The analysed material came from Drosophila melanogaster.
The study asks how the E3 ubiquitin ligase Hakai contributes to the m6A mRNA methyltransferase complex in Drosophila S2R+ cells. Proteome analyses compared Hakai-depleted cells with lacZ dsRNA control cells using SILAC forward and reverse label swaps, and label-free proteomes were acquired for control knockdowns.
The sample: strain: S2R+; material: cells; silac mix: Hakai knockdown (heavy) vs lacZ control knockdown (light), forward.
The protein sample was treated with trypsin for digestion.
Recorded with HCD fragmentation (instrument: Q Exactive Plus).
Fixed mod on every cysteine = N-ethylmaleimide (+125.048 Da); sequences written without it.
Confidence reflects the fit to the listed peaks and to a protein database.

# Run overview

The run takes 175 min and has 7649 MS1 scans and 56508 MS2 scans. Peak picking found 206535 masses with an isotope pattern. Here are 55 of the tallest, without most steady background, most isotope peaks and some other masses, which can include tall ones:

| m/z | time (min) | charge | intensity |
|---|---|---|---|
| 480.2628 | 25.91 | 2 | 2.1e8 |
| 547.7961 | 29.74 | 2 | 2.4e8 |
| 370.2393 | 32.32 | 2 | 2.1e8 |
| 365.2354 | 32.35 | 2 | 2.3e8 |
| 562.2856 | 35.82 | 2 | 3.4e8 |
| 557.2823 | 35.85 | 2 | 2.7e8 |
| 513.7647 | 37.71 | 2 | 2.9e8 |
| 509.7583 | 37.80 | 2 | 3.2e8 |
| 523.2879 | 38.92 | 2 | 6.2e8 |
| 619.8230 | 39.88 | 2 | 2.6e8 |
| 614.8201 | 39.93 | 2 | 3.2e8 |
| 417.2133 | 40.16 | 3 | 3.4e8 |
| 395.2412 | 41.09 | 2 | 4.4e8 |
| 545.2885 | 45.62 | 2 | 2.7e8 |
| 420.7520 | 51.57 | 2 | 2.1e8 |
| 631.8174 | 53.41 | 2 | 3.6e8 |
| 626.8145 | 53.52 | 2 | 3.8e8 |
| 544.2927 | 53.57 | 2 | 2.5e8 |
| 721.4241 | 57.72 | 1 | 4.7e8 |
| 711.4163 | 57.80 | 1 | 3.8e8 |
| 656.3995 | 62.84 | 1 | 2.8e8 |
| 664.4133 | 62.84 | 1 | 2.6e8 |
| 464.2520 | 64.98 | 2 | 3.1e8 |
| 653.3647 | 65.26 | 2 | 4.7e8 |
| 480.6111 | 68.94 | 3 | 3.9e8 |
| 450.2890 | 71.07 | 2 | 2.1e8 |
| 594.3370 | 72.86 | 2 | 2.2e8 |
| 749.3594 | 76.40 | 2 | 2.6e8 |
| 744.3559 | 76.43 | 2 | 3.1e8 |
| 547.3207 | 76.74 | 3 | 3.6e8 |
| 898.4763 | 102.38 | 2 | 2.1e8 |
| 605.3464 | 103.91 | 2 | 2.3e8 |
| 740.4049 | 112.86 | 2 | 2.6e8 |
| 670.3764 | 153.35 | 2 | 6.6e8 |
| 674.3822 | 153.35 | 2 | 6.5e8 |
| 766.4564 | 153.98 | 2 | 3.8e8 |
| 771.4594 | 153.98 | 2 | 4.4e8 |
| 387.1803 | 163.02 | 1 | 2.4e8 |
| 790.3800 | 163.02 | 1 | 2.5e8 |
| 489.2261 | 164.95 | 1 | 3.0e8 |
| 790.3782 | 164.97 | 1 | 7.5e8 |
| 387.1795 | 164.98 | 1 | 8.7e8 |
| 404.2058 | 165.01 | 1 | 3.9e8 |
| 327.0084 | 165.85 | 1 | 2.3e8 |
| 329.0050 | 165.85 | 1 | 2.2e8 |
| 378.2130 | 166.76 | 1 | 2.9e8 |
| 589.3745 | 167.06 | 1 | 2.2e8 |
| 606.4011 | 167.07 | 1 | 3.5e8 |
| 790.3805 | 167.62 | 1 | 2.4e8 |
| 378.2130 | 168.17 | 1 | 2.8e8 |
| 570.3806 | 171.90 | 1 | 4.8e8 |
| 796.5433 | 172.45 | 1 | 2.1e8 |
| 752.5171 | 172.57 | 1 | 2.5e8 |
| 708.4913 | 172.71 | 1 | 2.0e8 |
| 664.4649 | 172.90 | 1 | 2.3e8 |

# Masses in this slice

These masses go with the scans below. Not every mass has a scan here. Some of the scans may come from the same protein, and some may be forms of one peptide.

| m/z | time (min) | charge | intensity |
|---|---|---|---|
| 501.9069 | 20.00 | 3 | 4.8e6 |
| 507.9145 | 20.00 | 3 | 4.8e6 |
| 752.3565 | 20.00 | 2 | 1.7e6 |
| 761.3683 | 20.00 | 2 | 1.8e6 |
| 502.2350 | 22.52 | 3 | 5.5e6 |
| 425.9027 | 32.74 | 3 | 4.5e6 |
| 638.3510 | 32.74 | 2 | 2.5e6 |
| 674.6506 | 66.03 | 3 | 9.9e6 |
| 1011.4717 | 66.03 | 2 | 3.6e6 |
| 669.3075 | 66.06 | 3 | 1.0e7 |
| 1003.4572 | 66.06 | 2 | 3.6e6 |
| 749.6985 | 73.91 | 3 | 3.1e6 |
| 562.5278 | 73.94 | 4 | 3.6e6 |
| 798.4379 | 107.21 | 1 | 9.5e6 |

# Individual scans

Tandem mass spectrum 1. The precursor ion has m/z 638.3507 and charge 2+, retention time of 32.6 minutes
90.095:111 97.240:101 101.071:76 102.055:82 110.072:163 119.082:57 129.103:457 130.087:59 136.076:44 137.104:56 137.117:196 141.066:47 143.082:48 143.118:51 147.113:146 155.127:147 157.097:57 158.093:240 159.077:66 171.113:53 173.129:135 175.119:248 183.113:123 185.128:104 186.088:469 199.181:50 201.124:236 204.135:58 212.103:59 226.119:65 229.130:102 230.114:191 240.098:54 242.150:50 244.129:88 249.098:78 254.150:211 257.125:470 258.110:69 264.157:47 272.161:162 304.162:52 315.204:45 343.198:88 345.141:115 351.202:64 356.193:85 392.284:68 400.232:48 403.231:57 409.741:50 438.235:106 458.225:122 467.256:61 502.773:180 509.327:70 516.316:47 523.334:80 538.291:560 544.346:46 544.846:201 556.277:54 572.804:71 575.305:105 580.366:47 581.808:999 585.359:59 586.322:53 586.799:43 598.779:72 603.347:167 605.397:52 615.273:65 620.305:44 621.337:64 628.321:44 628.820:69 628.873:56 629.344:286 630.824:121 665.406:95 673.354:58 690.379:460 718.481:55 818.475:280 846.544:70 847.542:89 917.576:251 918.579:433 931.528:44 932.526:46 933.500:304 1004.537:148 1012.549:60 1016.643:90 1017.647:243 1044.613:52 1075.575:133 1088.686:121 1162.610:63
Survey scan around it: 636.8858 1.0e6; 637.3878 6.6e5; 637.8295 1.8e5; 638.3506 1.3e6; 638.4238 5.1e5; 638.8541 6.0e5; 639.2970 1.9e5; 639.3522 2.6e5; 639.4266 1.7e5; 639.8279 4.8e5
Candidate sequences:
- ISAADKSSIVER [very high]
Fragment ions: immonium E 102.055 | internal SA-H2O 141.066 | internal AA 143.082 | y_1-NH3 158.093 | internal SA 159.077 | a_2 173.129 | y_1 175.119 | b_2-H2O 183.113 | b_2 201.124 | internal SAA-H2O 212.103 | internal SAA 230.114 | internal DK 244.129 | b_3-H2O 254.150 | internal AAD 258.110 | b_3 272.161 | y_2 304.162 | a_4 315.204 | b_4 343.198 | internal SAAD 345.141 | y_3 403.231 | y_7^2 409.741 | b_5 458.225 | y_8^2 467.256 | y_9^2 502.773 | y_4 516.316 | y_10^2 538.291 | y_11-H2O^2 572.804 | y_11^2 581.808 | b_6 586.322 | y_5 603.347 | precursor-H2O^2 629.344 | b_7 673.354 | y_6 690.379 | y_7 818.475 | y_8 933.500 | y_9 1004.537 | y_10 1075.575 | y_11 1162.610

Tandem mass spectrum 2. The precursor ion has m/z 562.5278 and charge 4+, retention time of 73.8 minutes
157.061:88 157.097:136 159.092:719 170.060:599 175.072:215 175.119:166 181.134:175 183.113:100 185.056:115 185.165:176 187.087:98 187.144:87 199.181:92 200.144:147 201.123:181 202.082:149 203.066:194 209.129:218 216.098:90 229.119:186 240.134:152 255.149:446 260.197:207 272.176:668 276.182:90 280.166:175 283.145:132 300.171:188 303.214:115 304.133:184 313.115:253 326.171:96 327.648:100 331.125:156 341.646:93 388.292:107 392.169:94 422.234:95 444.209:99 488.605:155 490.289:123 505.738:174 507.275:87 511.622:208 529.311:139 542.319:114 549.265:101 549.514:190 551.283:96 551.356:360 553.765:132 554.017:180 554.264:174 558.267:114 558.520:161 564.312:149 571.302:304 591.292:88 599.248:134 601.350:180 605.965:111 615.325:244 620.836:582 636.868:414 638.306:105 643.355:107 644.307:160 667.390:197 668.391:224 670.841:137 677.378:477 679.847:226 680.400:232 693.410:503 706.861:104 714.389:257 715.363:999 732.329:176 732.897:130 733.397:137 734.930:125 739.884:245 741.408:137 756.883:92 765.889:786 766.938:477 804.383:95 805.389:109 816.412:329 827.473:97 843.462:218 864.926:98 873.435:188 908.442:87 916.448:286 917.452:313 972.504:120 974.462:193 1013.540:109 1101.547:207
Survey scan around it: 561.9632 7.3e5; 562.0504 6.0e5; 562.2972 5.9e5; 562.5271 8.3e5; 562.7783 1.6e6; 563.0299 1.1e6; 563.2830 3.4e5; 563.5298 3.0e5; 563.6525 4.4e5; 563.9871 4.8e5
Candidate sequences:
- WLDSNTTAEKEEYEYKLK [very high]
Fragment ions: immonium W 159.092 | y_2 260.197 | a_2 272.176 | y_4^2 276.182 | b_2 300.171 | y_3 388.292 | y_6^2 422.234 | y_8^2 551.283 | y_4 551.356 | precursor-NH3^4 558.267 | precursor-NH3^4 iso1 558.520 | b_5-NH3 599.248 | y_9^2 615.325 | y_10-H2O^2 670.841 | y_10^2 679.847 | y_5 680.400 | y_11^2 715.363 | y_12-H2O^2 756.883 | y_12^2 765.889 | y_13^2 816.412 | y_6 843.462 | y_14-NH3^2 864.926 | y_14^2 873.435 | y_15-NH3^2 908.442 | y_7 972.504 | y_16^2 974.462 | y_8 1101.547

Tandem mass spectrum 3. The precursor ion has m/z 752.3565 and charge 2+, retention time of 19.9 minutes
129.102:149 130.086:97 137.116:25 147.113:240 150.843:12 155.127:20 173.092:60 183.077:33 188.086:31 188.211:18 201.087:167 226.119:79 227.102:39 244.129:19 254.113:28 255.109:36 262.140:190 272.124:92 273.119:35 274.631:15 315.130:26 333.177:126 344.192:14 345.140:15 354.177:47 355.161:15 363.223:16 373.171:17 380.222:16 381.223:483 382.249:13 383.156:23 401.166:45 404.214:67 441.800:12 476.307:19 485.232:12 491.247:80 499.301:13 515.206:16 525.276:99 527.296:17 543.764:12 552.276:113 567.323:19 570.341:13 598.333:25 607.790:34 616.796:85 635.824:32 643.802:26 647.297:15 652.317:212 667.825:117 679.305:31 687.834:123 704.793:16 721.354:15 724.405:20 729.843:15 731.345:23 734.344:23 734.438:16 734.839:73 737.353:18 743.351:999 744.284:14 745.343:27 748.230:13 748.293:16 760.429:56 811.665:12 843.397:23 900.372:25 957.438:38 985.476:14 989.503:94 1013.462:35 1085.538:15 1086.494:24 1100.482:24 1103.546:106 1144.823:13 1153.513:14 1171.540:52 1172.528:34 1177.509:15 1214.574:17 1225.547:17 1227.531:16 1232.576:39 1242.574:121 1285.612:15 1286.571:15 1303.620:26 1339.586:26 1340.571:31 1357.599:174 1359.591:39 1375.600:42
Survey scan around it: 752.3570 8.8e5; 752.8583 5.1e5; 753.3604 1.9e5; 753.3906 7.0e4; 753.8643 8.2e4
Candidate sequences:
- EAAENGGDRISAADK [very high]
Fragment ions: y_1-H2O 129.102 | y_1-NH3 130.086 | y_1 147.113 | a_2 173.092 | b_2-H2O 183.077 | b_2 201.087 | a_3 244.129 | b_3-H2O 254.113 | y_2 262.140 | b_3 272.124 | internal AEN 315.130 | y_3 333.177 | internal SAAD 345.140 | a_4 373.171 | b_4-H2O 383.156 | b_4 401.166 | y_4 404.214 | y_5 491.247 | b_5 515.206 | y_11-NH3^2 543.764 | y_11^2 552.276 | y_12-H2O^2 607.790 | y_12^2 616.796 | y_13-NH3^2 643.802 | y_13^2 652.317 | b_14^2 679.305 | y_14^2 687.834 | precursor-H2O^2 743.351 | b_8 744.284 | y_7 760.429 | b_9 900.372 | a_10 985.476 | y_10 989.503 | b_10 1013.462 | y_11-H2O 1085.538 | y_11 1103.546 | b_12-H2O 1153.513 | b_12 1171.540 | y_12-H2O 1214.574 | b_13-NH3 1225.547 | y_12 1232.576 | b_13 1242.574 | y_13-H2O 1285.612 | y_13 1303.620 | b_14-H2O 1339.586 | b_14-NH3 1340.571 | b_14 1357.599

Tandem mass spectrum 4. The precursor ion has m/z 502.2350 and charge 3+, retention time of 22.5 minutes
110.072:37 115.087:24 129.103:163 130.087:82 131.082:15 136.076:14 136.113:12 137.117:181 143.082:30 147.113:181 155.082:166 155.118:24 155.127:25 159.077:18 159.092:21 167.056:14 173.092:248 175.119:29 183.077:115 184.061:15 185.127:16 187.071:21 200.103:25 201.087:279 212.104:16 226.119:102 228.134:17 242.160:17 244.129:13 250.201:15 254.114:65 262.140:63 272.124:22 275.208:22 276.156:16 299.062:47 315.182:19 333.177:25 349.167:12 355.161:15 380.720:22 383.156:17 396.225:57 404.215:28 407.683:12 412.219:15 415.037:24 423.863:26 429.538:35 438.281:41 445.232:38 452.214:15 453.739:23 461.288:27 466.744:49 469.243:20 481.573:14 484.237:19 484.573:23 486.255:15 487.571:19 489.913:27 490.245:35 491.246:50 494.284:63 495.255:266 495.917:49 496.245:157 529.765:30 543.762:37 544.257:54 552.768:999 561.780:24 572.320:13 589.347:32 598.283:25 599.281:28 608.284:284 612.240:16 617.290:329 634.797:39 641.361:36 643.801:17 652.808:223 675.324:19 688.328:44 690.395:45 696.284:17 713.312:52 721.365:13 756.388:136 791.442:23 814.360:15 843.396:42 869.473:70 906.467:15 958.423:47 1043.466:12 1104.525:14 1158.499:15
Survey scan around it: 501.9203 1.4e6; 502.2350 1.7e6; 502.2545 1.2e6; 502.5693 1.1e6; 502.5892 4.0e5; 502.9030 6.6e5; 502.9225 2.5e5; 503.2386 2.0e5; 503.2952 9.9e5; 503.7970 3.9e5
Against scan 3, the neutral mass is about 0.98 Da heavier. Shared peaks include scan 3's b_2, b_3, y_1, y_2, y_3, y_4 and y_5. Moved by the same mass, divided by the ion's charge: scan 3's y_11 to 1104.525, y_11^2 to 552.768, y_12^2 to 617.290, y_13^2 to 652.808, y_14^2 to 688.328.
Candidate sequences:
- EAAEN[Deamidated]GGDRISAADK [very high]
Fragment ions: internal AA-CO 115.087 | y_1-H2O 129.103 | y_1-NH3 130.087 | internal SA-CO 131.082 | internal AA 143.082 | y_1 147.113 | internal SA 159.077 | a_2 173.092 | b_2-H2O 183.077 | internal AD 187.071 | b_2 201.087 | a_3 244.129 | b_3-H2O 254.114 | y_2 262.140 | b_3 272.124 | y_3 333.177 | y_7^2 380.720 | b_4-H2O 383.156 | y_4 404.215 | y_9^2 466.744 | y_5 491.246 | y_10^2 495.255 | y_11-H2O^2 543.762 | y_11-NH3^2 544.257 | y_11^2 552.768 | y_12-H2O^2 608.284 | y_12^2 617.290 | y_13-H2O^2 643.801 | y_13^2 652.808 | y_14^2 688.328 | y_11 1104.525

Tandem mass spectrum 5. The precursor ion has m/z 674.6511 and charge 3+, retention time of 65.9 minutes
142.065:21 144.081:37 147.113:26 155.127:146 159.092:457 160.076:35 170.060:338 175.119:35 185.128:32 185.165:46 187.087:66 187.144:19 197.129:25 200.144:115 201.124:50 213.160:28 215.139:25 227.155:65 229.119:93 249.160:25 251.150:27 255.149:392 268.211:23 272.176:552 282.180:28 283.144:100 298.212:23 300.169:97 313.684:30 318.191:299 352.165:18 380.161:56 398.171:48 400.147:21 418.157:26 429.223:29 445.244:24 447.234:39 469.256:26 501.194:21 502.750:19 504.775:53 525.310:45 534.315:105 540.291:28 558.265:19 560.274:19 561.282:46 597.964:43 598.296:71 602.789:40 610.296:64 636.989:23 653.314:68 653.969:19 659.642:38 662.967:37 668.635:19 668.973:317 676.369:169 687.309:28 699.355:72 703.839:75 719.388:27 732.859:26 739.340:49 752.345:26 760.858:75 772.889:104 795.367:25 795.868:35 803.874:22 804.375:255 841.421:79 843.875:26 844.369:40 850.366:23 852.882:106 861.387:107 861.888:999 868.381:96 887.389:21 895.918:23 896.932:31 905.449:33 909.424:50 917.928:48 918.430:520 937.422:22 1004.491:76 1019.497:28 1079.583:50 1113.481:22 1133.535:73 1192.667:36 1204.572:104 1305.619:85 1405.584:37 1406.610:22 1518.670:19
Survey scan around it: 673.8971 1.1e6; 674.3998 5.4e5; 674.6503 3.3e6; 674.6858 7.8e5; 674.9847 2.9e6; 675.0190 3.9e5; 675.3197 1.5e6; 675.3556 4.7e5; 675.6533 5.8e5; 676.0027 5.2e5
Against scan 2, this peptide measures about 225.15 Da lighter. The peaks in common include scan 2's b_2. Moved by the same mass, divided by the ion's charge: scan 2's y_9^2 to 502.750 (y_7^2 here), y_11^2 to 602.789 (y_9^2 here), y_12^2 to 653.314 (y_10^2 here), y_13^2 to 703.839 (y_11^2 here), y_14^2 to 760.858 (y_12^2 here).
Candidate sequences:
- WLDSNTTAEK[Label:13C(6)15N(2)]EEYEYK[Label:13C(6)15N(2)] [very high]
Fragment ions: y_1 155.127 | immonium W 159.092 | internal LD-CO 201.124 | internal LD 229.119 | a_2 272.176 | b_2 300.169 | y_2 318.191 | internal DSNT 418.157 | y_3-H2O 429.223 | y_3 447.234 | y_7^2 502.750 | y_8-H2O^2 558.265 | y_9^2 602.789 | y_4 610.296 | y_10^2 653.314 | precursor-NH3^3 668.973 | y_11^2 703.839 | y_5 739.340 | y_12-NH3^2 752.345 | y_12^2 760.858 | y_13-H2O^2 795.367 | y_13-NH3^2 795.868 | y_13^2 804.375 | b_14-H2O^2 843.875 | b_14-NH3^2 844.369 | y_6-H2O 850.366 | b_14^2 852.882 | y_14^2 861.888 | y_6 868.381 | y_15-H2O^2 909.424 | y_15^2 918.430 | y_7 1004.491 | y_8 1133.535 | y_9 1204.572 | y_10 1305.619

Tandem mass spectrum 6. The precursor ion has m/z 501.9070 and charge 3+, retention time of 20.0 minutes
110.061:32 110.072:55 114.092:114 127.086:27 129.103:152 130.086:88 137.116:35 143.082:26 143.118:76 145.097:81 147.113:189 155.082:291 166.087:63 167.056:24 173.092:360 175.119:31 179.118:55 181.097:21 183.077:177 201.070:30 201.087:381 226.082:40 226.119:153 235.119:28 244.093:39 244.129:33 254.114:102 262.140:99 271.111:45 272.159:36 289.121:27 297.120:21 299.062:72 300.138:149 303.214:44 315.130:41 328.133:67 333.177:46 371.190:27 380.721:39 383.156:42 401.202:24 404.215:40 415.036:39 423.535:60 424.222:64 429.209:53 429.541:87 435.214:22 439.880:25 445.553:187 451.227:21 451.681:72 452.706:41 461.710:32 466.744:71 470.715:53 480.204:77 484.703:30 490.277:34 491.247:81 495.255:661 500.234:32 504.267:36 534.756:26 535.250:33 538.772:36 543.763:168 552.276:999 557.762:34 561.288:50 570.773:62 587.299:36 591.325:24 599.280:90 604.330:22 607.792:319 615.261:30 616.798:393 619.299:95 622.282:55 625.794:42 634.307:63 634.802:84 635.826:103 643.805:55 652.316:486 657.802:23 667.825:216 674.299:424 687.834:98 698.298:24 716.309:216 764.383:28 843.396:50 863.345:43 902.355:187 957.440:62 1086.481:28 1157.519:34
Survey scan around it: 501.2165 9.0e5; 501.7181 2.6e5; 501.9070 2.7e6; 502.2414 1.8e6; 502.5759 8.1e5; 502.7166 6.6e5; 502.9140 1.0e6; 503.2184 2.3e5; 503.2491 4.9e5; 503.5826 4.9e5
Same neutral mass as scan 3, in a different charge state and at about the same time. Recurring here: scan 3's y_2, y_3, y_4, y_5, y_11^2, y_12^2, y_13^2 and y_14^2.
Candidate sequences:
- EAAENGGDRISAADK [very high]
Fragment ions: y_1-H2O 129.103 | y_1-NH3 130.086 | internal AA 143.082 | y_1 147.113 | a_2 173.092 | b_2-H2O 183.077 | b_2 201.087 | internal EN-H2O 226.082 | internal EN 244.093 | a_3 244.129 | b_3-H2O 254.114 | y_2 262.140 | internal ISA 272.159 | internal AEN-H2O 297.120 | internal AEN 315.130 | y_3 333.177 | y_7^2 380.721 | b_4-H2O 383.156 | y_4 404.215 | y_13^3 435.214 | y_9^2 466.744 | y_5 491.247 | y_10^2 495.255 | y_11-NH3^2 543.763 | y_11^2 552.276 | y_6-NH3 587.299 | y_6 604.330 | y_12-H2O^2 607.792 | y_12^2 616.798 | y_13-NH3^2 643.805 | y_13^2 652.316 | y_14^2 687.834

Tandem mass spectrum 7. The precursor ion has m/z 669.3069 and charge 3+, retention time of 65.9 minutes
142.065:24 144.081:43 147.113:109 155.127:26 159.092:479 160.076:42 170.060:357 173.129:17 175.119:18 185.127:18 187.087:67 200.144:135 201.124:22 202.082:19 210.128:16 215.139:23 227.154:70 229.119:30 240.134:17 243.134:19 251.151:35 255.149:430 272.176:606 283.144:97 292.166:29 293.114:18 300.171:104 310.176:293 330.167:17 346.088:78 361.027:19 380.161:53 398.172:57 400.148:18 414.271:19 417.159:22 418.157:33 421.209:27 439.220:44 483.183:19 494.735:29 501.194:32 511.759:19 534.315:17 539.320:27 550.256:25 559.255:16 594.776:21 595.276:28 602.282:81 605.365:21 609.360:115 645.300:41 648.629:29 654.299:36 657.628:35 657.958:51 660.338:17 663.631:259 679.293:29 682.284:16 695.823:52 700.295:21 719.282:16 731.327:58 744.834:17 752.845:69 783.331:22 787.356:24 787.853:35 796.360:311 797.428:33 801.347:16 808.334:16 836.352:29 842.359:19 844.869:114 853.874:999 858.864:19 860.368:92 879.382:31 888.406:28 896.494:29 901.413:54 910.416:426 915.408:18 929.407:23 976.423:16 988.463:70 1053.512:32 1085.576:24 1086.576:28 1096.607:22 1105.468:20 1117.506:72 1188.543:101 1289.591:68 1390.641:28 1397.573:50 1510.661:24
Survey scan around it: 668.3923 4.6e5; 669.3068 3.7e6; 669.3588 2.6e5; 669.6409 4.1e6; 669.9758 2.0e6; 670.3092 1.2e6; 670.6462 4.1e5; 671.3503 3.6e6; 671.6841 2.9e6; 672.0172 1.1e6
Compared with scan 5, the neutral mass is about 16.03 Da lighter. Recurring here: that scan's b_2. Moved by the same mass, divided by the ion's charge: that scan's y_7 to 988.463, y_7^2 to 494.735, y_8 to 1117.506, y_9 to 1188.543, y_9^2 to 594.776.
Candidate sequences:
- WLDSNTTAEKEEYEYK [very high]
Fragment ions: y_1 147.113 | immonium W 159.092 | internal LD-CO 201.124 | internal SN 202.082 | internal LD 229.119 | a_2 272.176 | y_2-H2O 292.166 | internal EY 293.114 | b_2 300.171 | y_2 310.176 | internal DSNT 418.157 | y_3-H2O 421.209 | y_3 439.220 | y_7^2 494.735 | y_8-H2O^2 550.256 | y_8^2 559.255 | y_9^2 594.776 | y_9^2 iso1 595.276 | y_4 602.282 | y_10^2 645.300 | precursor-NH3^3 663.631 | y_11^2 695.823 | b_6-NH3 700.295 | y_5 731.327 | y_12^2 752.845 | y_13-H2O^2 787.356 | y_13-NH3^2 787.853 | y_13^2 796.360 | b_7-NH3 801.347 | y_6-H2O 842.359 | y_14-H2O^2 844.869 | y_14^2 853.874 | y_6 860.368 | y_15-H2O^2 901.413 | y_15^2 910.416 | y_7 988.463 | y_8 1117.506 | y_9 1188.543 | y_10 1289.591 | y_11 1390.641

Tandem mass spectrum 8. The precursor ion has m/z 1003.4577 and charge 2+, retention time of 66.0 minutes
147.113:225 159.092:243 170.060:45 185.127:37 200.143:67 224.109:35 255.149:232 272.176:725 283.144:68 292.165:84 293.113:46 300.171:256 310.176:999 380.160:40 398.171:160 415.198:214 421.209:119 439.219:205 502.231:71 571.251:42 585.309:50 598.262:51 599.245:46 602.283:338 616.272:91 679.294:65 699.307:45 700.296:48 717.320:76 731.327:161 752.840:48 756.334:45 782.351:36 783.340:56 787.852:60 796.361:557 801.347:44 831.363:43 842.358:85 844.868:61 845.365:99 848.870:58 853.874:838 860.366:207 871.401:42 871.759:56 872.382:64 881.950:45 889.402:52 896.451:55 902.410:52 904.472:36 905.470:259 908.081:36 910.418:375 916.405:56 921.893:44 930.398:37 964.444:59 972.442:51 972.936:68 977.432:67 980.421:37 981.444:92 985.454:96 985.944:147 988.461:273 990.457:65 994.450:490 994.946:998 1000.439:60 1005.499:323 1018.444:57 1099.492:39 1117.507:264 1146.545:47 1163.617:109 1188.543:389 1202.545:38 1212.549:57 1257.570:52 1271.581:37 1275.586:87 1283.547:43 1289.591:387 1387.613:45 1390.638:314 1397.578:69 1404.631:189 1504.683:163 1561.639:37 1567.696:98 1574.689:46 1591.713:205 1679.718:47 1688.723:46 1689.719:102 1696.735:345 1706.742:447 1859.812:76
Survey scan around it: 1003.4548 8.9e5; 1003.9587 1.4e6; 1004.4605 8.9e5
Same neutral mass as scan 7, in a different charge state and at about the same time. Recurring here: that scan's y_8, y_9, y_10, y_11, y_12^2, y_13^2, y_14^2 and y_15^2.
Candidate sequences:
- WLDSNTTAEKEEYEYK [very high]
Fragment ions: y_1 147.113 | immonium W 159.092 | a_2 272.176 | y_2-H2O 292.165 | internal EY 293.113 | b_2 300.171 | y_2 310.176 | b_3 415.198 | y_3-H2O 421.209 | y_3 439.219 | b_4 502.231 | b_5-H2O 598.262 | b_5-NH3 599.245 | y_4 602.283 | b_5 616.272 | b_6-H2O 699.307 | b_6-NH3 700.296 | b_6 717.320 | y_5 731.327 | y_12^2 752.840 | y_13-NH3^2 787.852 | y_13^2 796.361 | b_7-NH3 801.347 | y_6-H2O 842.358 | y_14-H2O^2 844.868 | y_14-NH3^2 845.365 | b_14^2 848.870 | y_14^2 853.874 | y_6 860.366 | b_8-H2O 871.401 | b_8-NH3 872.382 | b_8 889.402 | y_15^2 910.418 | b_15-NH3^2 921.893 | b_15^2 930.398 | y_7 988.461 | a_9 990.457 | precursor-H2O^2 994.450 | precursor-NH3^2 994.946 | b_9-H2O 1000.439 | b_9 1018.444 | y_8-H2O 1099.492 | y_8 1117.507 | b_10 1146.545 | y_9 1188.543 | b_11-H2O 1257.570 | y_10-H2O 1271.581 | b_11 1275.586 | y_10 1289.591 | b_12-NH3 1387.613 | y_11 1390.638 | b_12 1404.631 | y_12 1504.683 | b_13 1567.696 | y_13-NH3 1574.689 | y_13 1591.713 | b_14-NH3 1679.718 | y_14-H2O 1688.723 | y_14-NH3 1689.719 | b_14 1696.735 | y_14 1706.742 | b_15 1859.812

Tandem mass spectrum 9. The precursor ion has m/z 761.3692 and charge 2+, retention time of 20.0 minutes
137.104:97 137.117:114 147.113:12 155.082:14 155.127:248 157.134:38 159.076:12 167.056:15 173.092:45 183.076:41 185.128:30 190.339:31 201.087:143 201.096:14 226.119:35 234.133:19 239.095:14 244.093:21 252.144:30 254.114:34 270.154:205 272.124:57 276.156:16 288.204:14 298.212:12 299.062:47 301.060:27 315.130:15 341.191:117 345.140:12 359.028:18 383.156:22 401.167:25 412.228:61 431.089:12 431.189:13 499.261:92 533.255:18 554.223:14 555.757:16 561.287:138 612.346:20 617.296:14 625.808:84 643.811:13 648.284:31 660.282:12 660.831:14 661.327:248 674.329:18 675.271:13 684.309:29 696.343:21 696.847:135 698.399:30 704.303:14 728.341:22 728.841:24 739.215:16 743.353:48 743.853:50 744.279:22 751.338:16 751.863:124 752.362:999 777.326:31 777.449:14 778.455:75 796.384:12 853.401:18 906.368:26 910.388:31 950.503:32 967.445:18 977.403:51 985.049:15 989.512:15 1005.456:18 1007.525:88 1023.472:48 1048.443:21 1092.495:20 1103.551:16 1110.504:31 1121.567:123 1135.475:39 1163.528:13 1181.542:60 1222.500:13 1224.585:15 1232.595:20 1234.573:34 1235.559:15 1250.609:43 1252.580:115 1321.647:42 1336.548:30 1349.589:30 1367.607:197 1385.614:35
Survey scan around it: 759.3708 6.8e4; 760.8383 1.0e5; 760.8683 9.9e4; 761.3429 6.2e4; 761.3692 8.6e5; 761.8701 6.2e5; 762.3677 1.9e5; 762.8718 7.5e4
Relative to scan 6, this peptide measures about 18.02 Da heavier. Recurring here: that scan's b_2. Moved by the same mass, divided by the ion's charge: scan 6's y_11^2 to 561.287, y_12^2 to 625.808, y_13^2 to 661.327, y_14^2 to 696.847.
Candidate sequences:
- EAAENGGDR[Label:13C(6)15N(4)]ISAADK[Label:13C(6)15N(2)] [very high]
Fragment ions: y_1-H2O 137.117 | y_1 155.127 | internal SA 159.076 | a_2 173.092 | b_2-H2O 183.076 | b_2 201.087 | internal EN 244.093 | y_2-H2O 252.144 | b_3-H2O 254.114 | y_2 270.154 | b_3 272.124 | internal AEN 315.130 | y_3 341.191 | internal SAAD 345.140 | b_4-H2O 383.156 | b_4 401.167 | y_4 412.228 | y_5 499.261 | b_6-H2O 554.223 | b_11^2 555.757 | y_11^2 561.287 | y_6 612.346 | y_12-NH3^2 617.296 | y_12^2 625.808 | y_13^2 661.327 | b_14^2 684.309 | y_14^2 696.847 | b_8 744.279 | precursor-H2O^2 752.362 | y_7 778.455 | b_9 910.388 | y_9 950.503 | y_10-H2O 989.512 | b_10-H2O 1005.456 | y_10 1007.525 | b_10 1023.472 | b_11-H2O 1092.495 | y_11-H2O 1103.551 | b_11 1110.504 | y_11 1121.567 | b_12-H2O 1163.528 | b_12 1181.542 | a_13 1224.585 | y_12-H2O 1232.595 | b_13-H2O 1234.573 | b_13-NH3 1235.559 | y_12 1250.609 | b_13 1252.580 | y_13 1321.647 | b_14-H2O 1349.589 | b_14 1367.607

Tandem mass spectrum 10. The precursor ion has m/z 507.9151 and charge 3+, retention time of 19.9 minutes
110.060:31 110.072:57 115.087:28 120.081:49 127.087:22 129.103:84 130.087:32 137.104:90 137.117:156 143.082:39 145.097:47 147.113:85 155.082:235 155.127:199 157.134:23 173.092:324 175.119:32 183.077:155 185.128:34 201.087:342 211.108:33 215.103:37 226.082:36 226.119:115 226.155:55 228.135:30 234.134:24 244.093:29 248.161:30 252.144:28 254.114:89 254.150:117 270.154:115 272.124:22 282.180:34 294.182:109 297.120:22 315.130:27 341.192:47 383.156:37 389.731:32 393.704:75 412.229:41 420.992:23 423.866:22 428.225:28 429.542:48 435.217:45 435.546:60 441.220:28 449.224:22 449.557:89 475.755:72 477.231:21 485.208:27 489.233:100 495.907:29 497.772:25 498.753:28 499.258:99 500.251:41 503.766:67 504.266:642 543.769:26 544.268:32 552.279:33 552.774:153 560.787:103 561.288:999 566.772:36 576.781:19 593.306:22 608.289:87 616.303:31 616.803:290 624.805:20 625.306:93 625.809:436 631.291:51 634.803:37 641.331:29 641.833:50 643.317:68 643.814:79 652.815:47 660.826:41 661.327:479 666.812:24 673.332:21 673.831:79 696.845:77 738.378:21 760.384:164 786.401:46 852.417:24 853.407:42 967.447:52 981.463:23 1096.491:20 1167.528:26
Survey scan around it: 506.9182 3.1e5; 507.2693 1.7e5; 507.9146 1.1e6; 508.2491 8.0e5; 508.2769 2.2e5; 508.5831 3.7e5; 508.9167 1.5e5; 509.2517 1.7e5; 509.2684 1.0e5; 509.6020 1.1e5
Same neutral mass as scan 9, in a different charge state and at about the same time. Recurring here: that scan's y_2, y_3, y_4, y_5, y_11^2, y_12^2, y_13^2 and y_14^2.
Candidate sequences:
- EAAENGGDR[Label:13C(6)15N(4)]ISAADK[Label:13C(6)15N(2)] [very high]
Fragment ions: internal AA-CO 115.087 | y_1-H2O 137.117 | internal AA 143.082 | y_1 155.127 | a_2 173.092 | b_2-H2O 183.077 | b_2 201.087 | internal EN-H2O 226.082 | internal EN 244.093 | y_2-H2O 252.144 | b_3-H2O 254.114 | y_2 270.154 | b_3 272.124 | internal AEN-H2O 297.120 | internal AEN 315.130 | y_3 341.192 | b_4-H2O 383.156 | y_7^2 389.731 | y_4 412.229 | y_13^3 441.220 | y_9^2 475.755 | y_5 499.258 | y_10^2 504.266 | y_11-H2O^2 552.279 | y_11-NH3^2 552.774 | y_11^2 561.288 | y_12-H2O^2 616.803 | y_12^2 625.809 | y_13-NH3^2 652.815 | y_13^2 661.327 | y_14^2 696.845

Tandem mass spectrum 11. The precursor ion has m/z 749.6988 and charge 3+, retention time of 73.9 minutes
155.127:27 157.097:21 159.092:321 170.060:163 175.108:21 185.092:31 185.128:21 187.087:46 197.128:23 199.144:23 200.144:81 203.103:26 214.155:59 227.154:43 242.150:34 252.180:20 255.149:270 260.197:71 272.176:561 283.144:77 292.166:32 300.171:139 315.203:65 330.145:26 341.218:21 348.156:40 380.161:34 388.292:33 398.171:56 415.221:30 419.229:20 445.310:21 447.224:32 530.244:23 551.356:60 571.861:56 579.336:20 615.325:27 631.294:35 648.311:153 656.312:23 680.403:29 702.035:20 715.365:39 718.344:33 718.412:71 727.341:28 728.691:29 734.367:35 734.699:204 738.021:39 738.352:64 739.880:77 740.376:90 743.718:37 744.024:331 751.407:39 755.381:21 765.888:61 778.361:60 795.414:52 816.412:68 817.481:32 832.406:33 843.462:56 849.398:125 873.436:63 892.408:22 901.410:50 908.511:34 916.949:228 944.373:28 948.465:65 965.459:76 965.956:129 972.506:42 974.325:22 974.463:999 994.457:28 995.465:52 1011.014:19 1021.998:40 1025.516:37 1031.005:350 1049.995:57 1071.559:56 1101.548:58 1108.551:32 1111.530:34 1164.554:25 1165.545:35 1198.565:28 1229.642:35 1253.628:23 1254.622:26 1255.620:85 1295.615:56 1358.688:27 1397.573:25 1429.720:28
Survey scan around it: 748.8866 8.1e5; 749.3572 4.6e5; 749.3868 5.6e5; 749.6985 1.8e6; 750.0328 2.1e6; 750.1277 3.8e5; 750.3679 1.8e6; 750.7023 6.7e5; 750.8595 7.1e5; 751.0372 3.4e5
The same neutral mass as scan 2, at another charge and at about the same time. Recurring here: scan 2's y_7, y_8, y_9^2, y_11^2, y_12^2, y_13^2, y_14^2 and y_16^2.
Candidate sequences:
- WLDSNTTAEKEEYEYKLK [very high]
Fragment ions: immonium W 159.092 | internal TT-CO 175.108 | internal TT-H2O 185.092 | internal TT 203.103 | y_2 260.197 | a_2 272.176 | internal YK 292.166 | b_2 300.171 | y_3 388.292 | y_4 551.356 | y_9^2 615.325 | y_5 680.403 | y_11^2 715.365 | precursor-NH3^3 744.024 | y_12^2 765.888 | y_13^2 816.412 | y_6 843.462 | y_14^2 873.436 | y_15^2 916.949 | y_16-H2O^2 965.459 | y_16-NH3^2 965.956 | y_7 972.506 | y_16^2 974.463 | b_16^2 994.457 | y_17-H2O^2 1021.998 | y_17^2 1031.005 | y_8 1101.548 | y_9 1229.642 | y_10 1358.688 | y_11 1429.720

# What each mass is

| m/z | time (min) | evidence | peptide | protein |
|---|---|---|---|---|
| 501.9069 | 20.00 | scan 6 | EAAENGGDRISAADK | Hsp68 |
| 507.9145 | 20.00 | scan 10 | EAAENGGDR[Label:13C(6)15N(4)]ISAADK[Label:13C(6)15N(2)] | Hsp68 |
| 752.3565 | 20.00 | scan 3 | EAAENGGDRISAADK | Hsp68 |
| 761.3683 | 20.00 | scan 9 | EAAENGGDR[Label:13C(6)15N(4)]ISAADK[Label:13C(6)15N(2)] | Hsp68 |
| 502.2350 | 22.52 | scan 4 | EAAEN[Deamidated]GGDRISAADK | Hsp68 |
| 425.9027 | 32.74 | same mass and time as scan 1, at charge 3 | ISAADKSSIVER | Hsp68 |
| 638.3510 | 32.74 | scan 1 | ISAADKSSIVER | Hsp68 |
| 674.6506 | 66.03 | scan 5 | WLDSNTTAEK[Label:13C(6)15N(2)]EEYEYK[Label:13C(6)15N(2)] | Hsp68 |
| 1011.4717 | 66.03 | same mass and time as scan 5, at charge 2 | WLDSNTTAEK[Label:13C(6)15N(2)]EEYEYK[Label:13C(6)15N(2)] | Hsp68 |
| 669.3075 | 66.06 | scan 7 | WLDSNTTAEKEEYEYK | Hsp68 |
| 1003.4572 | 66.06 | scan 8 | WLDSNTTAEKEEYEYK | Hsp68 |
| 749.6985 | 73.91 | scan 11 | WLDSNTTAEKEEYEYKLK | Hsp68 |
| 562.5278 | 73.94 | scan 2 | WLDSNTTAEKEEYEYKLK | Hsp68 |
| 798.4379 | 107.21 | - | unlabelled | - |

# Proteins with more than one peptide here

- Scans 1, 2, 3, 4, 5, 6, 7, 8, 9, 10 and 11: 4 peptides of Heat shock protein 68 (Hsp68, O97125). These scans cover residues 549-569 and 576-593 of its 635 residues.